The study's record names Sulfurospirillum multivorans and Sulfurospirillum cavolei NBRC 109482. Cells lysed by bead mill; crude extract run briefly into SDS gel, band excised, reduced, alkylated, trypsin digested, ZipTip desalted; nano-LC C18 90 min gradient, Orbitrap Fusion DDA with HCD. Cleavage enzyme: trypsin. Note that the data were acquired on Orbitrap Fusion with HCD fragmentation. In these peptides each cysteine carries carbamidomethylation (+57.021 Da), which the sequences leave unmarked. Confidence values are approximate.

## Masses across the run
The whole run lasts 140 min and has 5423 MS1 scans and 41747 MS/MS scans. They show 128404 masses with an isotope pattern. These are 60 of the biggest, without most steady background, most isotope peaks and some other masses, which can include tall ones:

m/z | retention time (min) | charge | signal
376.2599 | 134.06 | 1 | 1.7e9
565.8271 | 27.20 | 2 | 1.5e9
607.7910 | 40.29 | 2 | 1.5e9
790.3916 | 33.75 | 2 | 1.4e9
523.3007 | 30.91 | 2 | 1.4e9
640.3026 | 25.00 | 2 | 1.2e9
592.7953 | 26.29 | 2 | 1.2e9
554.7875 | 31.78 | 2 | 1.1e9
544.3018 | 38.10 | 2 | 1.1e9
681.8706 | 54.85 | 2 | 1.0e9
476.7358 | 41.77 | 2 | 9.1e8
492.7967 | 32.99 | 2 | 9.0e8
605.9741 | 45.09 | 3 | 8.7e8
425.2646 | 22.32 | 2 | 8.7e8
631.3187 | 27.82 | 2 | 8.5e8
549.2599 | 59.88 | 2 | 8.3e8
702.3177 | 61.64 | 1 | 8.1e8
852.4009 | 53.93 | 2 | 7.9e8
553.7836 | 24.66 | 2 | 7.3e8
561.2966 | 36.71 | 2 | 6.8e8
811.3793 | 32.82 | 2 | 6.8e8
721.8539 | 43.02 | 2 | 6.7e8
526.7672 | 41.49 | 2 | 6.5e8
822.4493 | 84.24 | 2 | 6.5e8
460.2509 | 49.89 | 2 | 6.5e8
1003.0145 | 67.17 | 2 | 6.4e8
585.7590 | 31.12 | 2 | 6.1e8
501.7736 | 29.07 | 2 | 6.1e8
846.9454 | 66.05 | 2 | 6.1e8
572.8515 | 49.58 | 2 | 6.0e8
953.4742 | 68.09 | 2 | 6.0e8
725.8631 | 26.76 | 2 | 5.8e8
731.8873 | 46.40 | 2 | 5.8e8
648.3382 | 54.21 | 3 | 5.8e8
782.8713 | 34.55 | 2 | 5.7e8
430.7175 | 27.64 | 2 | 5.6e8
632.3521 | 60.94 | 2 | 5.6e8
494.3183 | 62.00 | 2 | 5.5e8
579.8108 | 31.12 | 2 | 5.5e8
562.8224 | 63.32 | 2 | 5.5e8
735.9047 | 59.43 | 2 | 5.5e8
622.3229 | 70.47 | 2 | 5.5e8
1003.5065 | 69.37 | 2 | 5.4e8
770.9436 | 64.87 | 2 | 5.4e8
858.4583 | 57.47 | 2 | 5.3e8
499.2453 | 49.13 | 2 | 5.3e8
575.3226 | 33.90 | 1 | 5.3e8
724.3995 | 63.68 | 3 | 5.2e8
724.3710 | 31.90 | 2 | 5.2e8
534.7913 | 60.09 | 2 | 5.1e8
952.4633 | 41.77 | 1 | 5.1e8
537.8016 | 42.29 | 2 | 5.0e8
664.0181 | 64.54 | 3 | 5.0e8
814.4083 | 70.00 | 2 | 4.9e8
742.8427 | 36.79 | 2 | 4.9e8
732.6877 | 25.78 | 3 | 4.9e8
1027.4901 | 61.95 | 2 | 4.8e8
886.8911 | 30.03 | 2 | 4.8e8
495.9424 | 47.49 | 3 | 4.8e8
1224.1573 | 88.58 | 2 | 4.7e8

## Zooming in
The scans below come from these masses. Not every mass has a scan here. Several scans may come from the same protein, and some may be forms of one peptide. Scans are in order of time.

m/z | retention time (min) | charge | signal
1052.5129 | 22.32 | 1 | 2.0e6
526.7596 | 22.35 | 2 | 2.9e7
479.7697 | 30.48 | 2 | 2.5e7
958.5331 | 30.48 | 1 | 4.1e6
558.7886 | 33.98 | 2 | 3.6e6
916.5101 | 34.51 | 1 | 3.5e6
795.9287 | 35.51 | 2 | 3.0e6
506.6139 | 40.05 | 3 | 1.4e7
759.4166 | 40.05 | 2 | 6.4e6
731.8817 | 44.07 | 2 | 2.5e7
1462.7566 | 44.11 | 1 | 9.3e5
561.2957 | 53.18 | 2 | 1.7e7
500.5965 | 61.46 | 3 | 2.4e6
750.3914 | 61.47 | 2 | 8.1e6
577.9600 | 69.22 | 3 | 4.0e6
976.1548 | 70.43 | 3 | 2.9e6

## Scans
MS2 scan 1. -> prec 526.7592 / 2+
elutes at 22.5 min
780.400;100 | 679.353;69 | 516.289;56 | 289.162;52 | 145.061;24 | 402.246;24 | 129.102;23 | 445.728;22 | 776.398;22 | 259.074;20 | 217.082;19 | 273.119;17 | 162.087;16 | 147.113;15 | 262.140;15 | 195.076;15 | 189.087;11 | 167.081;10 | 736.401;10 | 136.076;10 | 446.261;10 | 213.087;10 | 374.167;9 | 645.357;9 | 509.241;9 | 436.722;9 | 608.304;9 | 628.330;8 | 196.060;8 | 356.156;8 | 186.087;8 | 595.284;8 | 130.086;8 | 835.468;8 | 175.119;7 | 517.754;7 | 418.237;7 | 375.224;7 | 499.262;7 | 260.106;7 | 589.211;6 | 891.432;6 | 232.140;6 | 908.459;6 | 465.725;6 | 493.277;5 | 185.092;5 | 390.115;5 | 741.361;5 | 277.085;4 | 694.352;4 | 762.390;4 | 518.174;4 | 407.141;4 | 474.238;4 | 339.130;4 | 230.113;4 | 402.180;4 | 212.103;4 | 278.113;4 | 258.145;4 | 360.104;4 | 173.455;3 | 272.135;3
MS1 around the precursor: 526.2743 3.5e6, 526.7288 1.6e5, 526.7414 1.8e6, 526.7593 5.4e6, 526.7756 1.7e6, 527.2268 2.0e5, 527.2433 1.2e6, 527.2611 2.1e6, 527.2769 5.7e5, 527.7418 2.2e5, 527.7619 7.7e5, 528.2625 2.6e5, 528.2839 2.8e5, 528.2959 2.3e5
What each peak is: 136.076 = Y immonium, 145.061 = b2, 175.119 = y1, 186.087 = int GQ, 212.103 = int QT-H2O, 230.113 = int QT, 232.140 = y2, 272.135 = y3-NH3, 273.119 = b3, 278.113 = int YN, 289.162 = y3, 356.156 = b4-H2O, 374.167 = b4, 402.246 = y4, 445.728 = y8-H2O++, 474.238 = y9-H2O++, 499.262 = y5-NH3, 516.289 = y5, 517.754 = precursor-H2O++, 679.353 = y6, 762.390 = y7-H2O, 780.400 = y7, 891.432 = y8-NH3, 908.459 = y8
Suggested sequence: SGQTYNIGGR - confident
Protein: dTDP-glucose 4,6-dehydratase (rfbB2, A0AA86AP28)

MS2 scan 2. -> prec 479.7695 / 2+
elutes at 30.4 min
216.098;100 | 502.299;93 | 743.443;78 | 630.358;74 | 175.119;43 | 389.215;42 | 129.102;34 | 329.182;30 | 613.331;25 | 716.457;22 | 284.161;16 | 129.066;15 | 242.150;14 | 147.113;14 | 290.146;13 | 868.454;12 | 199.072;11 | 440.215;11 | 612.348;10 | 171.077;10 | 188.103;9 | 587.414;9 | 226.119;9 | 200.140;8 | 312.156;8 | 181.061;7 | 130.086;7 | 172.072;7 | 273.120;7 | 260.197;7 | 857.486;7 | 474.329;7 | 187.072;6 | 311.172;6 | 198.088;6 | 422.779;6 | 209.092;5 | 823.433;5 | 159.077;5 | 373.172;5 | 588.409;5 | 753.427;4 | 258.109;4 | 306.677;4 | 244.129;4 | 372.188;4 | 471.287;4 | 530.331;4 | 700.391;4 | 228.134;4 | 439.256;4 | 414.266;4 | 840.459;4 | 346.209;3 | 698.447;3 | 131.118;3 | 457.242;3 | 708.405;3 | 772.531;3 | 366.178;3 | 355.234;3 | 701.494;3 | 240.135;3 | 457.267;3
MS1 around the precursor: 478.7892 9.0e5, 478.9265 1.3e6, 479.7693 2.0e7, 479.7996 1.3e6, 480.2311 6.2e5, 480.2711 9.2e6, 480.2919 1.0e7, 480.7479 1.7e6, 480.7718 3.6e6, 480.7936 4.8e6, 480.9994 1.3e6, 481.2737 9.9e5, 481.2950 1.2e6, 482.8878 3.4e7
What each peak is: 175.119 = y1, 188.103 = a2, 198.088 = b2-H2O, 199.072 = b2-NH3, 200.140 = int NL-CO, 216.098 = b2, 228.134 = int NL, 242.150 = int LQ, 273.120 = y2-NH3, 290.146 = y2, 306.677 = y5-H2O++, 311.172 = b3-H2O, 312.156 = b3-NH3, 329.182 = b3, 355.234 = int LQI, 372.188 = y3-NH3, 389.215 = y3, 440.215 = b4-NH3, 457.242 = b4, 502.299 = y4, 612.348 = y5-H2O, 613.331 = y5-NH3, 630.358 = y5, 743.443 = y6, 840.459 = y7-NH3, 857.486 = y7
Suggested sequence: TNLQIVDR - confident
Protein: dTDP-glucose 4,6-dehydratase (rfbB2, A0AA86AP28)
Further peaks fit a co-eluting peptide: DAALSIIKK (2+, m/z 479.80): 147.113 = y1, 187.072 = b2, 258.109 = b3, 588.409 = y5, 701.494 = y6, 772.531 = y7

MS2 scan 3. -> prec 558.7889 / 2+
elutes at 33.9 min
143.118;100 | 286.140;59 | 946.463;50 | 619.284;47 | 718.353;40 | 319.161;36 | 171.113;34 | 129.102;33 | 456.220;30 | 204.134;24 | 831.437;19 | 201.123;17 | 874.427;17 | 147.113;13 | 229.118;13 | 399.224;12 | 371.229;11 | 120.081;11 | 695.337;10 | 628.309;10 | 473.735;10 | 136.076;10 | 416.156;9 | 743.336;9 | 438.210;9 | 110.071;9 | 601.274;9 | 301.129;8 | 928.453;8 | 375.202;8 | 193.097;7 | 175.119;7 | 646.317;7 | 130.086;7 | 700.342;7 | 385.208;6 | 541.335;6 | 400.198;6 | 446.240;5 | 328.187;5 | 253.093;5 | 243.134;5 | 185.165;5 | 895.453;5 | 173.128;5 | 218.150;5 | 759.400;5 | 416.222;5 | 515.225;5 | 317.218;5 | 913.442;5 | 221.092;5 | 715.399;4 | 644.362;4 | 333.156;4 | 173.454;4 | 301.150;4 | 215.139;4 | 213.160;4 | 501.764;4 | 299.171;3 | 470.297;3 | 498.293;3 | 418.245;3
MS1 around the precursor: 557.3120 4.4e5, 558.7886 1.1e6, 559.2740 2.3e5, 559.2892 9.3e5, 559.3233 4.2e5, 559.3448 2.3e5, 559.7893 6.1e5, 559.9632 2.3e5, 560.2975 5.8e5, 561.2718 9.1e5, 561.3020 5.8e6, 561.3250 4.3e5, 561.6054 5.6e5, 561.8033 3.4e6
What each peak is: 110.071 = H immonium, 129.102 = y1-H2O, 130.086 = y1-NH3, 136.076 = Y immonium, 143.118 = a2, 147.113 = y1, 171.113 = b2, 185.165 = int LV-CO, 201.123 = int ID-CO, 204.134 = y2, 213.160 = int LV, 229.118 = int ID, 253.093 = int HN[Deamidated], 286.140 = b3, 301.129 = int YH, 301.150 = y3-H2O, 319.161 = y3, 328.187 = int DLV, 371.229 = a4, 399.224 = b4, 400.198 = int VYH, 416.156 = int YHN[Deamidated], 416.222 = y7++, 438.210 = y4-H2O, 456.220 = y4, 470.297 = a5, 473.735 = y8++, 498.293 = b5, 515.225 = int VYHN[Deamidated], 619.284 = y5, 718.353 = y6, 831.437 = y7, 913.442 = b8, 928.453 = y8-H2O, 946.463 = y8
Suggested sequence: GIDLVYHN[Deamidated]GK - confident
Protein: dTDP-glucose 4,6-dehydratase (rfbB2, A0AA86AP28)

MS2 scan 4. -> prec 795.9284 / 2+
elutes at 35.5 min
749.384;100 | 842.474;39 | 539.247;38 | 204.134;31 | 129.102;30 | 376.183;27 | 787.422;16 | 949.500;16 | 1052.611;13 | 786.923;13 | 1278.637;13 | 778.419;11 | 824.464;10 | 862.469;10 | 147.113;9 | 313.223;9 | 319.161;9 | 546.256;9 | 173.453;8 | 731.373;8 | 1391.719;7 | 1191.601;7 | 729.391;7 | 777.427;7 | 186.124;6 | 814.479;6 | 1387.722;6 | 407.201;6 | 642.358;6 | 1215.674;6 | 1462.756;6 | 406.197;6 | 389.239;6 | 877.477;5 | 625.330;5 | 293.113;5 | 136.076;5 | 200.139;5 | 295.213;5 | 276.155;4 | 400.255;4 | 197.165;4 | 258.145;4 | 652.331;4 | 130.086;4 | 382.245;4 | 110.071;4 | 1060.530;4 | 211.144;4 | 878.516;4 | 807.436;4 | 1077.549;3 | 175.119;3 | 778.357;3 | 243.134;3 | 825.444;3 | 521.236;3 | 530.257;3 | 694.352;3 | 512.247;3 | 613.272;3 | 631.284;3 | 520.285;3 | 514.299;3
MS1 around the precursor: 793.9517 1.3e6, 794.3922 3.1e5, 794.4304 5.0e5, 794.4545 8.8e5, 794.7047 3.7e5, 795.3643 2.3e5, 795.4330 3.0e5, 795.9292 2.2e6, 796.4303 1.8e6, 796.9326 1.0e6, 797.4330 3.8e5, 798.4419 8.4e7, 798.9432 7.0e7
What each peak is: 129.102 = y1-H2O, 130.086 = y1-NH3, 136.076 = Y immonium, 147.113 = y1, 186.124 = y2-H2O, 200.139 = b2, 204.134 = y2, 211.144 = int IP, 295.213 = b3-H2O, 313.223 = b3, 319.161 = y3, 376.183 = y4, 382.245 = b4-H2O, 400.255 = b4, 514.299 = b5, 521.236 = y5-H2O, 539.247 = y5, 546.256 = int PIYGD, 625.330 = b6-NH3, 642.358 = b6, 652.331 = y6, 729.391 = b7, 731.373 = y7-H2O, 749.384 = y7, 786.923 = precursor-H2O++, 787.422 = precursor-NH3++, 814.479 = a8, 824.464 = b8-H2O, 825.444 = b8-NH3, 842.474 = b8, 862.469 = y8, 949.500 = y9, 1052.611 = b10, 1060.530 = y10-NH3, 1077.549 = y10, 1191.601 = y11, 1215.674 = b11, 1278.637 = y12, 1387.722 = b13, 1391.719 = y13, 1462.756 = y14
Suggested sequence: KALSNQSIPIYGDGK - confident
Protein: dTDP-glucose 4,6-dehydratase (rfbB2, A0AA86AP28)

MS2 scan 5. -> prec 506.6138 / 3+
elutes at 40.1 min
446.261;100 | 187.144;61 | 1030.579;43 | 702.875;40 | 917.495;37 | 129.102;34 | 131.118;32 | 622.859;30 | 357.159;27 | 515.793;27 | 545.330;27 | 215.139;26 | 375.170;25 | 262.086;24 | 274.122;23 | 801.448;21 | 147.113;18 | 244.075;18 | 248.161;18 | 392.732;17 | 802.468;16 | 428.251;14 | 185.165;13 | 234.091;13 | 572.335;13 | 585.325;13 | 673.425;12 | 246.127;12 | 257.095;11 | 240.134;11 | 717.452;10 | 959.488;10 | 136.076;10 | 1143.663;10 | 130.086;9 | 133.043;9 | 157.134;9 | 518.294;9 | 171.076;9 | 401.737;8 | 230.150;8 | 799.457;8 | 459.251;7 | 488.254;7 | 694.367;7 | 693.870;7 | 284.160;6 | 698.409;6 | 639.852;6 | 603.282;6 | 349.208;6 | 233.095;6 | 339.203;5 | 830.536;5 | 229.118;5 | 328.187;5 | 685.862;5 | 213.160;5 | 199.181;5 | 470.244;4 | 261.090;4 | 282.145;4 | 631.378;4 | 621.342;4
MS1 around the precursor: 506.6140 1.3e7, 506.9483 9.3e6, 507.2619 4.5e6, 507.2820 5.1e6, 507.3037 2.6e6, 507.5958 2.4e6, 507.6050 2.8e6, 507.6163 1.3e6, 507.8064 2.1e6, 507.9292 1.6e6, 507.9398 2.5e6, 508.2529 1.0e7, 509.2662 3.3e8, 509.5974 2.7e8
What each peak is: 129.102 = y1-H2O, 130.086 = y1-NH3, 133.043 = C(cam) immonium, 147.113 = y1, 187.144 = int TI-CO, 215.139 = int TI, 229.118 = int LD, 230.150 = y2-H2O, 234.091 = int CT-CO, 244.075 = int CT-H2O, 246.127 = a2, 248.161 = y2, 262.086 = int CT, 274.122 = b2, 349.208 = y3, 357.159 = b3-H2O, 375.170 = b3, 392.732 = y7-H2O++, 401.737 = y7++, 428.251 = y4-H2O, 446.261 = y4, 459.251 = y8++, 470.244 = b4-H2O, 488.254 = b4, 515.793 = y9++, 545.330 = y5, 572.335 = y10++, 622.859 = y11++, 673.425 = y6, 693.870 = y12-H2O++, 694.367 = y12-NH3++, 702.875 = y12++, 802.468 = y7, 917.495 = y8, 1030.579 = y9, 1143.663 = y10
Suggested sequence: ICTILDEKVPTTK - confident
Protein: dTDP-glucose 4,6-dehydratase (rfbB2, A0AA86AP28)

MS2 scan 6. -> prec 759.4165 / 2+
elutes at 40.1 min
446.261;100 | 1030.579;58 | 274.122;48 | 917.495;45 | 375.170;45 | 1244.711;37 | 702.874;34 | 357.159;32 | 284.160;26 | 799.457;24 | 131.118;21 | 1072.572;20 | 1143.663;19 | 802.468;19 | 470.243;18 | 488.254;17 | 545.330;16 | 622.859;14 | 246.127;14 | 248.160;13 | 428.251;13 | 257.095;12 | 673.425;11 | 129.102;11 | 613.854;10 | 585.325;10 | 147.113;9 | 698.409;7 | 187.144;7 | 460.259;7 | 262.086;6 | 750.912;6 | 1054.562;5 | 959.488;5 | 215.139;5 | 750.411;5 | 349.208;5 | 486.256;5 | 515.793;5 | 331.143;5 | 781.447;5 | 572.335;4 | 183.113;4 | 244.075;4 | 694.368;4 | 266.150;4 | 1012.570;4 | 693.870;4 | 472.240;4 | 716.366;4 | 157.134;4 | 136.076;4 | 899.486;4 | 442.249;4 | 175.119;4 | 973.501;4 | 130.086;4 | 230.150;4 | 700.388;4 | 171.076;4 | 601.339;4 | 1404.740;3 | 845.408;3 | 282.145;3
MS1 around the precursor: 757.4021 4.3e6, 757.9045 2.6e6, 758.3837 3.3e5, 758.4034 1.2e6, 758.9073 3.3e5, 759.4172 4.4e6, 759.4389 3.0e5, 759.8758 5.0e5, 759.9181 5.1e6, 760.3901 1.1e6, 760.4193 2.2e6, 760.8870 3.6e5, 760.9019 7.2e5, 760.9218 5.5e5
Same neutral mass as scan 5, at another charge and at about the same time. The peaks in common include that scan's y7, y8, y9, y9++, y10, y10++, y11++ and y12++.
What each peak is: 129.102 = y1-H2O, 130.086 = y1-NH3, 147.113 = y1, 187.144 = int TI-CO, 215.139 = int TI, 230.150 = y2-H2O, 244.075 = int CT-H2O, 246.127 = a2, 248.160 = y2, 262.086 = int CT, 274.122 = b2, 349.208 = y3, 357.159 = b3-H2O, 375.170 = b3, 428.251 = y4-H2O, 446.261 = y4, 460.259 = a4, 470.243 = b4-H2O, 472.240 = int DEKV, 486.256 = int LDEK, 488.254 = b4, 515.793 = y9++, 545.330 = y5, 572.335 = y10++, 601.339 = b5, 613.854 = y11-H2O++, 622.859 = y11++, 673.425 = y6, 693.870 = y12-H2O++, 694.368 = y12-NH3++, 702.874 = y12++, 716.366 = b6, 750.411 = precursor-H2O++, 750.912 = precursor-H2O++ isotope, 802.468 = y7, 845.408 = b7, 899.486 = y8-H2O, 917.495 = y8, 973.501 = b8, 1012.570 = y9-H2O, 1030.579 = y9, 1054.562 = b9-H2O, 1072.572 = b9, 1143.663 = y10, 1244.711 = y11, 1404.740 = y12
Suggested sequence: ICTILDEKVPTTK - confident
Protein: dTDP-glucose 4,6-dehydratase (rfbB2, A0AA86AP28)

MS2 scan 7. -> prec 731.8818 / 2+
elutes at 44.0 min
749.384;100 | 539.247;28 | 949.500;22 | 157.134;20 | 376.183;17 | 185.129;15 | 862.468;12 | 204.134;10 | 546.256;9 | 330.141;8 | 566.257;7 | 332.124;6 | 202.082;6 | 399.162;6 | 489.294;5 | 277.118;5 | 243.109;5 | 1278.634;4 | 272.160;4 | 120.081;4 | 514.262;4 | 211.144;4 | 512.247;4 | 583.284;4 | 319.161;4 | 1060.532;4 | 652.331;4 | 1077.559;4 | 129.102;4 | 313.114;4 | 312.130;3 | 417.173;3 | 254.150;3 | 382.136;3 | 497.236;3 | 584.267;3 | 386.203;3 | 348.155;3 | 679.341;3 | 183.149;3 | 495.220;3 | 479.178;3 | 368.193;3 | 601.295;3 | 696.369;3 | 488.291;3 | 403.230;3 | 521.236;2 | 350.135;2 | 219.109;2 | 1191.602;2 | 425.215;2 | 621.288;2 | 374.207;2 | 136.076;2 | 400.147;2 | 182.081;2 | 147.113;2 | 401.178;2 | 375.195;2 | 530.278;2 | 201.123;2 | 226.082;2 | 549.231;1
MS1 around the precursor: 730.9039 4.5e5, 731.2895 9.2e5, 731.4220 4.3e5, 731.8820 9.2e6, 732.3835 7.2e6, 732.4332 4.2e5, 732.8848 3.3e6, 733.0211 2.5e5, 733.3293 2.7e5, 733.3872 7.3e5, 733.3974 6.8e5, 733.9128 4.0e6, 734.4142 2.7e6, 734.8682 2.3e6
Against scan 4, the neutral mass is about 128.09 Da lighter. Shared peaks include that scan's y5, y6, y7, y8, y9, y10, y11 and y12. Shifted by that mass: scan 4's b3 to 185.129 (b2 here), b4 to 272.160 (b3 here), b5 to 386.203 (b4 here), b6 to 514.262 (b5 here), b7 to 601.295 (b6 here).
What each peak is: 129.102 = y1-H2O, 136.076 = Y immonium, 147.113 = y1, 157.134 = a2, 183.149 = int IP-CO, 185.129 = b2, 201.123 = int LS, 202.082 = int SN, 204.134 = y2, 211.144 = int IP, 243.109 = int NQ, 254.150 = b3-H2O, 272.160 = b3, 312.130 = int SNQ-H2O, 319.161 = y3, 330.141 = int SNQ, 368.193 = b4-H2O, 374.207 = int PIY, 375.195 = y7++, 376.183 = y4, 386.203 = b4, 417.173 = int SNQS, 497.236 = b5-NH3, 514.262 = b5, 521.236 = y5-H2O, 530.278 = y10-H2O++, 539.247 = y5, 546.256 = int PIYGD, 583.284 = b6-H2O, 584.267 = b6-NH3, 601.295 = b6, 652.331 = y6, 696.369 = y13++, 749.384 = y7, 862.468 = y8, 949.500 = y9, 1060.532 = y10-NH3, 1077.559 = y10, 1191.602 = y11, 1278.634 = y12
Suggested sequence: ALSNQSIPIYGDGK - confident
Protein: dTDP-glucose 4,6-dehydratase (rfbB2, A0AA86AP28)

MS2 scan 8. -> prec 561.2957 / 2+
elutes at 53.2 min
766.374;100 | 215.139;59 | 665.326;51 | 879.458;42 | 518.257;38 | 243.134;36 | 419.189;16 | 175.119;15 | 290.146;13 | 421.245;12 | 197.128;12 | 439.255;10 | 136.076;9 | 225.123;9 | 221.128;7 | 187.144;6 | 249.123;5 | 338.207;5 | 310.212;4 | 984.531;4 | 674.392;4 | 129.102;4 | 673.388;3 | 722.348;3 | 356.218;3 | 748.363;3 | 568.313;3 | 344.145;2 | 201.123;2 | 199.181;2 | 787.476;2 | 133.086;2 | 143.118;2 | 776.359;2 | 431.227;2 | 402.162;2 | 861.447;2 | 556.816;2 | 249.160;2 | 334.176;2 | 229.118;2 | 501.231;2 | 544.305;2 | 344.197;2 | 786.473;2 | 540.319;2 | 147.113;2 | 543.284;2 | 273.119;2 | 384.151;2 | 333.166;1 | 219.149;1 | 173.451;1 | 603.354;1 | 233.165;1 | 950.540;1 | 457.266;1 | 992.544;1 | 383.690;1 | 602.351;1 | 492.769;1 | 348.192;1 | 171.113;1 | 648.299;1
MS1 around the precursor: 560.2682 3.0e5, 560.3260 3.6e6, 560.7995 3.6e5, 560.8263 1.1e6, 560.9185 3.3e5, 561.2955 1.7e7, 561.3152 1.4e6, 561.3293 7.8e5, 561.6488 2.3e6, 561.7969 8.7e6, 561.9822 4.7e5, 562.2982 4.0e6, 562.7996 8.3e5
What each peak is: 175.119 = y1, 201.123 = int VE-CO, 215.139 = a2, 221.128 = int TF-CO, 225.123 = b2-H2O, 229.118 = int VE, 243.134 = b2, 249.123 = int TF, 273.119 = y2-NH3, 290.146 = y2, 333.166 = y5++, 338.207 = b3-H2O, 344.145 = int VED, 348.192 = int TFV, 356.218 = b3, 383.690 = y6++, 402.162 = y3-NH3, 419.189 = y3, 431.227 = y7-H2O++, 439.255 = b4-H2O, 457.266 = b4, 501.231 = y4-NH3, 518.257 = y4, 648.299 = y5-NH3, 665.326 = y5, 748.363 = y6-H2O, 766.374 = y6, 861.447 = y7-H2O, 879.458 = y7, 992.544 = y8
Suggested sequence: ELITFVEDR - confident
Protein: dTDP-glucose 4,6-dehydratase (rfbB2, A0AA86AP28)

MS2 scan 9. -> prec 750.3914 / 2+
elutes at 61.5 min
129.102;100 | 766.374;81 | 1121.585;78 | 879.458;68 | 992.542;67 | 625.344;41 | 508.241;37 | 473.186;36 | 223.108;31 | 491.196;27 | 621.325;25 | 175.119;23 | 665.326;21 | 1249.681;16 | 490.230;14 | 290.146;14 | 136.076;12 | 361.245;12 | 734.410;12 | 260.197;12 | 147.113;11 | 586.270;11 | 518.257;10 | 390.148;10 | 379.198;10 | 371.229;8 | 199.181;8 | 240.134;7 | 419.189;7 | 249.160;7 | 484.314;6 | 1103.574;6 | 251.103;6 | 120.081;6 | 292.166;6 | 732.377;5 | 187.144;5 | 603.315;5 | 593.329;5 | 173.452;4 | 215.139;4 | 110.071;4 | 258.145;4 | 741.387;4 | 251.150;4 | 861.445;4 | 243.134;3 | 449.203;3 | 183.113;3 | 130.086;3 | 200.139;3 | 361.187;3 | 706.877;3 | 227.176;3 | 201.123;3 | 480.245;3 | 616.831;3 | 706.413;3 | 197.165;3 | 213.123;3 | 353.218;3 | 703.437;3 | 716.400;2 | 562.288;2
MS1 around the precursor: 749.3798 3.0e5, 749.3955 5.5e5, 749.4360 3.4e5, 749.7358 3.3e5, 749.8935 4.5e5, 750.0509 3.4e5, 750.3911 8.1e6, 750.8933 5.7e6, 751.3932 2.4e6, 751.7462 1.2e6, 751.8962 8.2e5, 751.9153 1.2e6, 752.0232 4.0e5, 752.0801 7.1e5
Relative to scan 8, the neutral mass is about 378.19 Da heavier. Recurring here: that scan's y1, y2, y3, y4, y5, y6, y7 and y8. Moved by the same mass: scan 8's b2 to 621.325 (b5 here), b3 to 734.410 (b6 here).
What each peak is: 120.081 = F immonium, 136.076 = Y immonium, 175.119 = y1, 187.144 = int IT-CO, 199.181 = int LI-CO, 215.139 = int IT, 223.108 = a2, 227.176 = int LI, 240.134 = int KE-H2O, 243.134 = int EL, 251.103 = b2, 258.145 = int KE, 290.146 = y2, 292.166 = int YK, 353.218 = int KEL-H2O, 361.187 = b3-H2O, 371.229 = int KEL, 379.198 = b3, 419.189 = y3, 480.245 = a4, 484.314 = int KELI, 490.230 = b4-H2O, 508.241 = b4, 518.257 = y4, 593.329 = a5, 603.315 = b5-H2O, 616.831 = y10-NH3++, 621.325 = b5, 625.344 = y10++, 665.326 = y5, 706.413 = a6, 706.877 = y11++, 716.400 = b6-H2O, 734.410 = b6, 741.387 = precursor-H2O++, 766.374 = y6, 861.445 = y7-H2O, 879.458 = y7, 992.542 = y8, 1103.574 = y9-H2O, 1121.585 = y9, 1249.681 = y10
Suggested sequence: SYKELITFVEDR - confident
Protein: dTDP-glucose 4,6-dehydratase (rfbB2, A0AA86AP28)

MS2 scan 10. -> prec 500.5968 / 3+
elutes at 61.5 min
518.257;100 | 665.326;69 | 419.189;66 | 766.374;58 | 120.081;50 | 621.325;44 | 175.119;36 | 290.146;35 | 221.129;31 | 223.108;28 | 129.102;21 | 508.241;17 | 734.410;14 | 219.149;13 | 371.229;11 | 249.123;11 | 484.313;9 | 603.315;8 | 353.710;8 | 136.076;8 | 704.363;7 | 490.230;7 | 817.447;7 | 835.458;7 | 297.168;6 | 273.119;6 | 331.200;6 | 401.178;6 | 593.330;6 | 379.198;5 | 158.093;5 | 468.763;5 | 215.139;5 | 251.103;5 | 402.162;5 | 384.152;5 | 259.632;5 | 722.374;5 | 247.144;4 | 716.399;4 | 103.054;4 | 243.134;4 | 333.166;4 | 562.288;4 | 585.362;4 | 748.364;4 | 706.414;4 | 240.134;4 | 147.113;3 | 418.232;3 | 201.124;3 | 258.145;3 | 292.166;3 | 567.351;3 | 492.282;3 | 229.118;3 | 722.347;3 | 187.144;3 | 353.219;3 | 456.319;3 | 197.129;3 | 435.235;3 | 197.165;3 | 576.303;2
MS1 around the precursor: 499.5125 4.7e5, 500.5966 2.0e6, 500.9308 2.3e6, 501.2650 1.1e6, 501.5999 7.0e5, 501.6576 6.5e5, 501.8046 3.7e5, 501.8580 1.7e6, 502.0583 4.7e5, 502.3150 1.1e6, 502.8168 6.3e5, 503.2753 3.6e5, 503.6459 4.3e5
Same neutral mass as scan 9, at another charge and at about the same time. Shared peaks include scan 9's b5, b6, y1, y2, y3, y4, y5 and y6.
What each peak is: 120.081 = F immonium, 136.076 = Y immonium, 158.093 = y1-NH3, 175.119 = y1, 187.144 = int IT-CO, 197.129 = int IT-H2O, 201.124 = int VE-CO, 215.139 = int IT, 219.149 = int FV-CO, 221.129 = int TF-CO, 223.108 = a2, 229.118 = int VE, 240.134 = int KE-H2O, 243.134 = int EL, 247.144 = int FV, 249.123 = int TF, 251.103 = b2, 258.145 = int KE, 259.632 = y4++, 273.119 = y2-NH3, 290.146 = y2, 292.166 = int YK, 333.166 = y5++, 353.219 = int KEL-H2O, 371.229 = int KEL, 379.198 = b3, 401.178 = y3-H2O, 402.162 = y3-NH3, 418.232 = b7++, 419.189 = y3, 484.313 = int KELI, 490.230 = b4-H2O, 508.241 = b4, 518.257 = y4, 593.330 = a5, 603.315 = b5-H2O, 621.325 = b5, 665.326 = y5, 706.414 = a6, 716.399 = b6-H2O, 734.410 = b6, 748.364 = y6-H2O, 766.374 = y6, 817.447 = b7-H2O, 835.458 = b7
Suggested sequence: SYKELITFVEDR - confident
Protein: dTDP-glucose 4,6-dehydratase (rfbB2, A0AA86AP28)

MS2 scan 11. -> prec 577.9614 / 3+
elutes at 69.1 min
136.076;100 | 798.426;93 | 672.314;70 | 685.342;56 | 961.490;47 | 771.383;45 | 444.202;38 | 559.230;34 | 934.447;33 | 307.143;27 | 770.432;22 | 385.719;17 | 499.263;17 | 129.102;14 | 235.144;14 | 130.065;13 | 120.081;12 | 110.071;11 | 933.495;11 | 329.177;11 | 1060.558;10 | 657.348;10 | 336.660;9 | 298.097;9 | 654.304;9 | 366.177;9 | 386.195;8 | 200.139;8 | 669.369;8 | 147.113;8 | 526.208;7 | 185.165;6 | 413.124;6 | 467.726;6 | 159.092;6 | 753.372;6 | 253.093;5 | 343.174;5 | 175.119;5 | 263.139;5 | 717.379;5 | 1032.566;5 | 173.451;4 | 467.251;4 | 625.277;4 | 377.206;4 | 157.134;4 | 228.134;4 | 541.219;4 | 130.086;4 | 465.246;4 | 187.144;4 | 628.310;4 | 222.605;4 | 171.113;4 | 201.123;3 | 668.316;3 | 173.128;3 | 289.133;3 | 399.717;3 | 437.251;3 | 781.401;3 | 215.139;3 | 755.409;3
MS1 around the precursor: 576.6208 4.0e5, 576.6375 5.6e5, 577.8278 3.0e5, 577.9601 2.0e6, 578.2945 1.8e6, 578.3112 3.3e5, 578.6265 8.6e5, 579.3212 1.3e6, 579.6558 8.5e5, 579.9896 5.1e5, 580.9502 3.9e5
What each peak is: 110.071 = H immonium, 129.102 = y1-H2O, 130.086 = y1-NH3, 136.076 = Y immonium, 147.113 = y1, 159.092 = W immonium, 200.139 = a2, 222.605 = y3++, 228.134 = b2, 235.144 = int YV-CO, 253.093 = int DH, 263.139 = int YV, 289.133 = y2-H2O, 298.097 = int HC, 307.143 = y2, 336.660 = y5++, 343.174 = b5++, 366.177 = int LDH, 386.195 = y6++, 399.717 = b6++, 413.124 = int DHC, 444.202 = y3, 465.246 = int VLDH, 467.726 = y7++, 499.263 = b4, 526.208 = int LDHC, 541.219 = y4-H2O, 559.230 = y4, 654.304 = y5-H2O, 657.348 = a5, 668.316 = b5-NH3, 672.314 = y5, 685.342 = b5, 753.372 = y6-H2O, 770.432 = a6, 771.383 = y6, 781.401 = b6-NH3, 798.426 = b6, 933.495 = a7, 934.447 = y7, 961.490 = b7, 1032.566 = a8, 1060.558 = b8
Suggested sequence: NIRDWLYVLDHCK - confident
Protein: dTDP-glucose 4,6-dehydratase (rfbB2, A0AA86AP28)

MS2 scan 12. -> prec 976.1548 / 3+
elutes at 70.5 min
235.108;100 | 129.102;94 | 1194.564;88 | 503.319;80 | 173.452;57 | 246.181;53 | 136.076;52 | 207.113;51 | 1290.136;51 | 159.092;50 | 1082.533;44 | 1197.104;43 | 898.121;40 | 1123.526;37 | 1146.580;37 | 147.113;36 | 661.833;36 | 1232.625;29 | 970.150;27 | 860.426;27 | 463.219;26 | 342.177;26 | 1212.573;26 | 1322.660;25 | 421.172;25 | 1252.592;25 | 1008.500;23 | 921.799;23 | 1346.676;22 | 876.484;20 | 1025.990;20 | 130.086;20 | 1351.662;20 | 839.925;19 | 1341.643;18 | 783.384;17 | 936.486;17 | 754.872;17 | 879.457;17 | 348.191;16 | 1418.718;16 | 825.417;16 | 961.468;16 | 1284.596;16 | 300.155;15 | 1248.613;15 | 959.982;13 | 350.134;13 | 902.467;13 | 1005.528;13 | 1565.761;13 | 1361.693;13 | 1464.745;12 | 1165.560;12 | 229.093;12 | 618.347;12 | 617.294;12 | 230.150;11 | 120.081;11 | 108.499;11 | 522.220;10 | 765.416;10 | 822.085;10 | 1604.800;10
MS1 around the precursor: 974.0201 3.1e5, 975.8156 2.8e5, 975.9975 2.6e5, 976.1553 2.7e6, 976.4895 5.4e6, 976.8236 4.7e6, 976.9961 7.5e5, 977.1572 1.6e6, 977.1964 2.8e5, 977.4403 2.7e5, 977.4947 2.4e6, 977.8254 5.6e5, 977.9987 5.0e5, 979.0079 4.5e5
What each peak is: 120.081 = F immonium, 129.102 = y1-H2O, 130.086 = y1-NH3, 136.076 = Y immonium, 147.113 = y1, 159.092 = W immonium, 207.113 = a2, 230.150 = int TK, 235.108 = b2, 246.181 = y2, 300.155 = int AID, 348.191 = b3, 350.134 = int FDS, 463.219 = b4, 503.319 = y5, 617.294 = b6-H2O, 618.347 = y6, 661.833 = y12++, 754.872 = y13++, 765.416 = y7, 783.384 = y14++, 839.925 = y15++, 860.426 = y23+++, 876.484 = b8, 879.457 = y8, 898.121 = y24+++, 902.467 = b16++, 921.799 = y25+++, 959.982 = b17++, 961.468 = y17++, 970.150 = precursor-H2O+++, 1005.528 = b9, 1008.500 = y9, 1025.990 = y18++, 1082.533 = y19++, 1123.526 = y10, 1146.580 = y20++, 1194.564 = y11, 1197.104 = y21++, 1212.573 = b21++, 1232.625 = y22++, 1248.613 = b11, 1284.596 = b23++, 1290.136 = y23++, 1322.660 = y12, 1346.676 = y24++, 1361.693 = b12, 1418.718 = b13, 1565.761 = y14, 1604.800 = b14
Suggested sequence: YAIDATKLENELGWKADENFDSGIVK - confident
Protein: dTDP-glucose 4,6-dehydratase (rfbB2, A0AA86AP28)

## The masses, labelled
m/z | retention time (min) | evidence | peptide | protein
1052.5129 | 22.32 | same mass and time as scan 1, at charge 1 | SGQTYNIGGR | rfbB2
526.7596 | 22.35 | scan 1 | SGQTYNIGGR | rfbB2
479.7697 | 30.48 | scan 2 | TNLQIVDR | rfbB2
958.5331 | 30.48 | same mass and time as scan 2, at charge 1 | TNLQIVDR | rfbB2
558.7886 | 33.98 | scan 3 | GIDLVYHN[Deamidated]GK | rfbB2
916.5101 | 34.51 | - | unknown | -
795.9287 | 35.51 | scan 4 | KALSNQSIPIYGDGK | rfbB2
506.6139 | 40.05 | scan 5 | ICTILDEKVPTTK | rfbB2
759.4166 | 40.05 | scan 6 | ICTILDEKVPTTK | rfbB2
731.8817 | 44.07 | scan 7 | ALSNQSIPIYGDGK | rfbB2
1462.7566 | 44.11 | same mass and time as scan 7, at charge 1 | ALSNQSIPIYGDGK | rfbB2
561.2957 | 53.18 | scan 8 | ELITFVEDR | rfbB2
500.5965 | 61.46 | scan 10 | SYKELITFVEDR | rfbB2
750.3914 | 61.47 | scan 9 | SYKELITFVEDR | rfbB2
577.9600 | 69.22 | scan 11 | NIRDWLYVLDHCK | rfbB2
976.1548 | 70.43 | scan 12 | YAIDATKLENELGWKADENFDSGIVK | rfbB2

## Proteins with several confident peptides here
- Scans 1, 2, 3, 4, 5, 6, 7, 8, 9, 10, 11 and 12: 10 peptides of dTDP-glucose 4,6-dehydratase (rfbB2, A0AA86AP28). These scans cover residues 210-257, 261-293 and 300-325 of its 335 residues.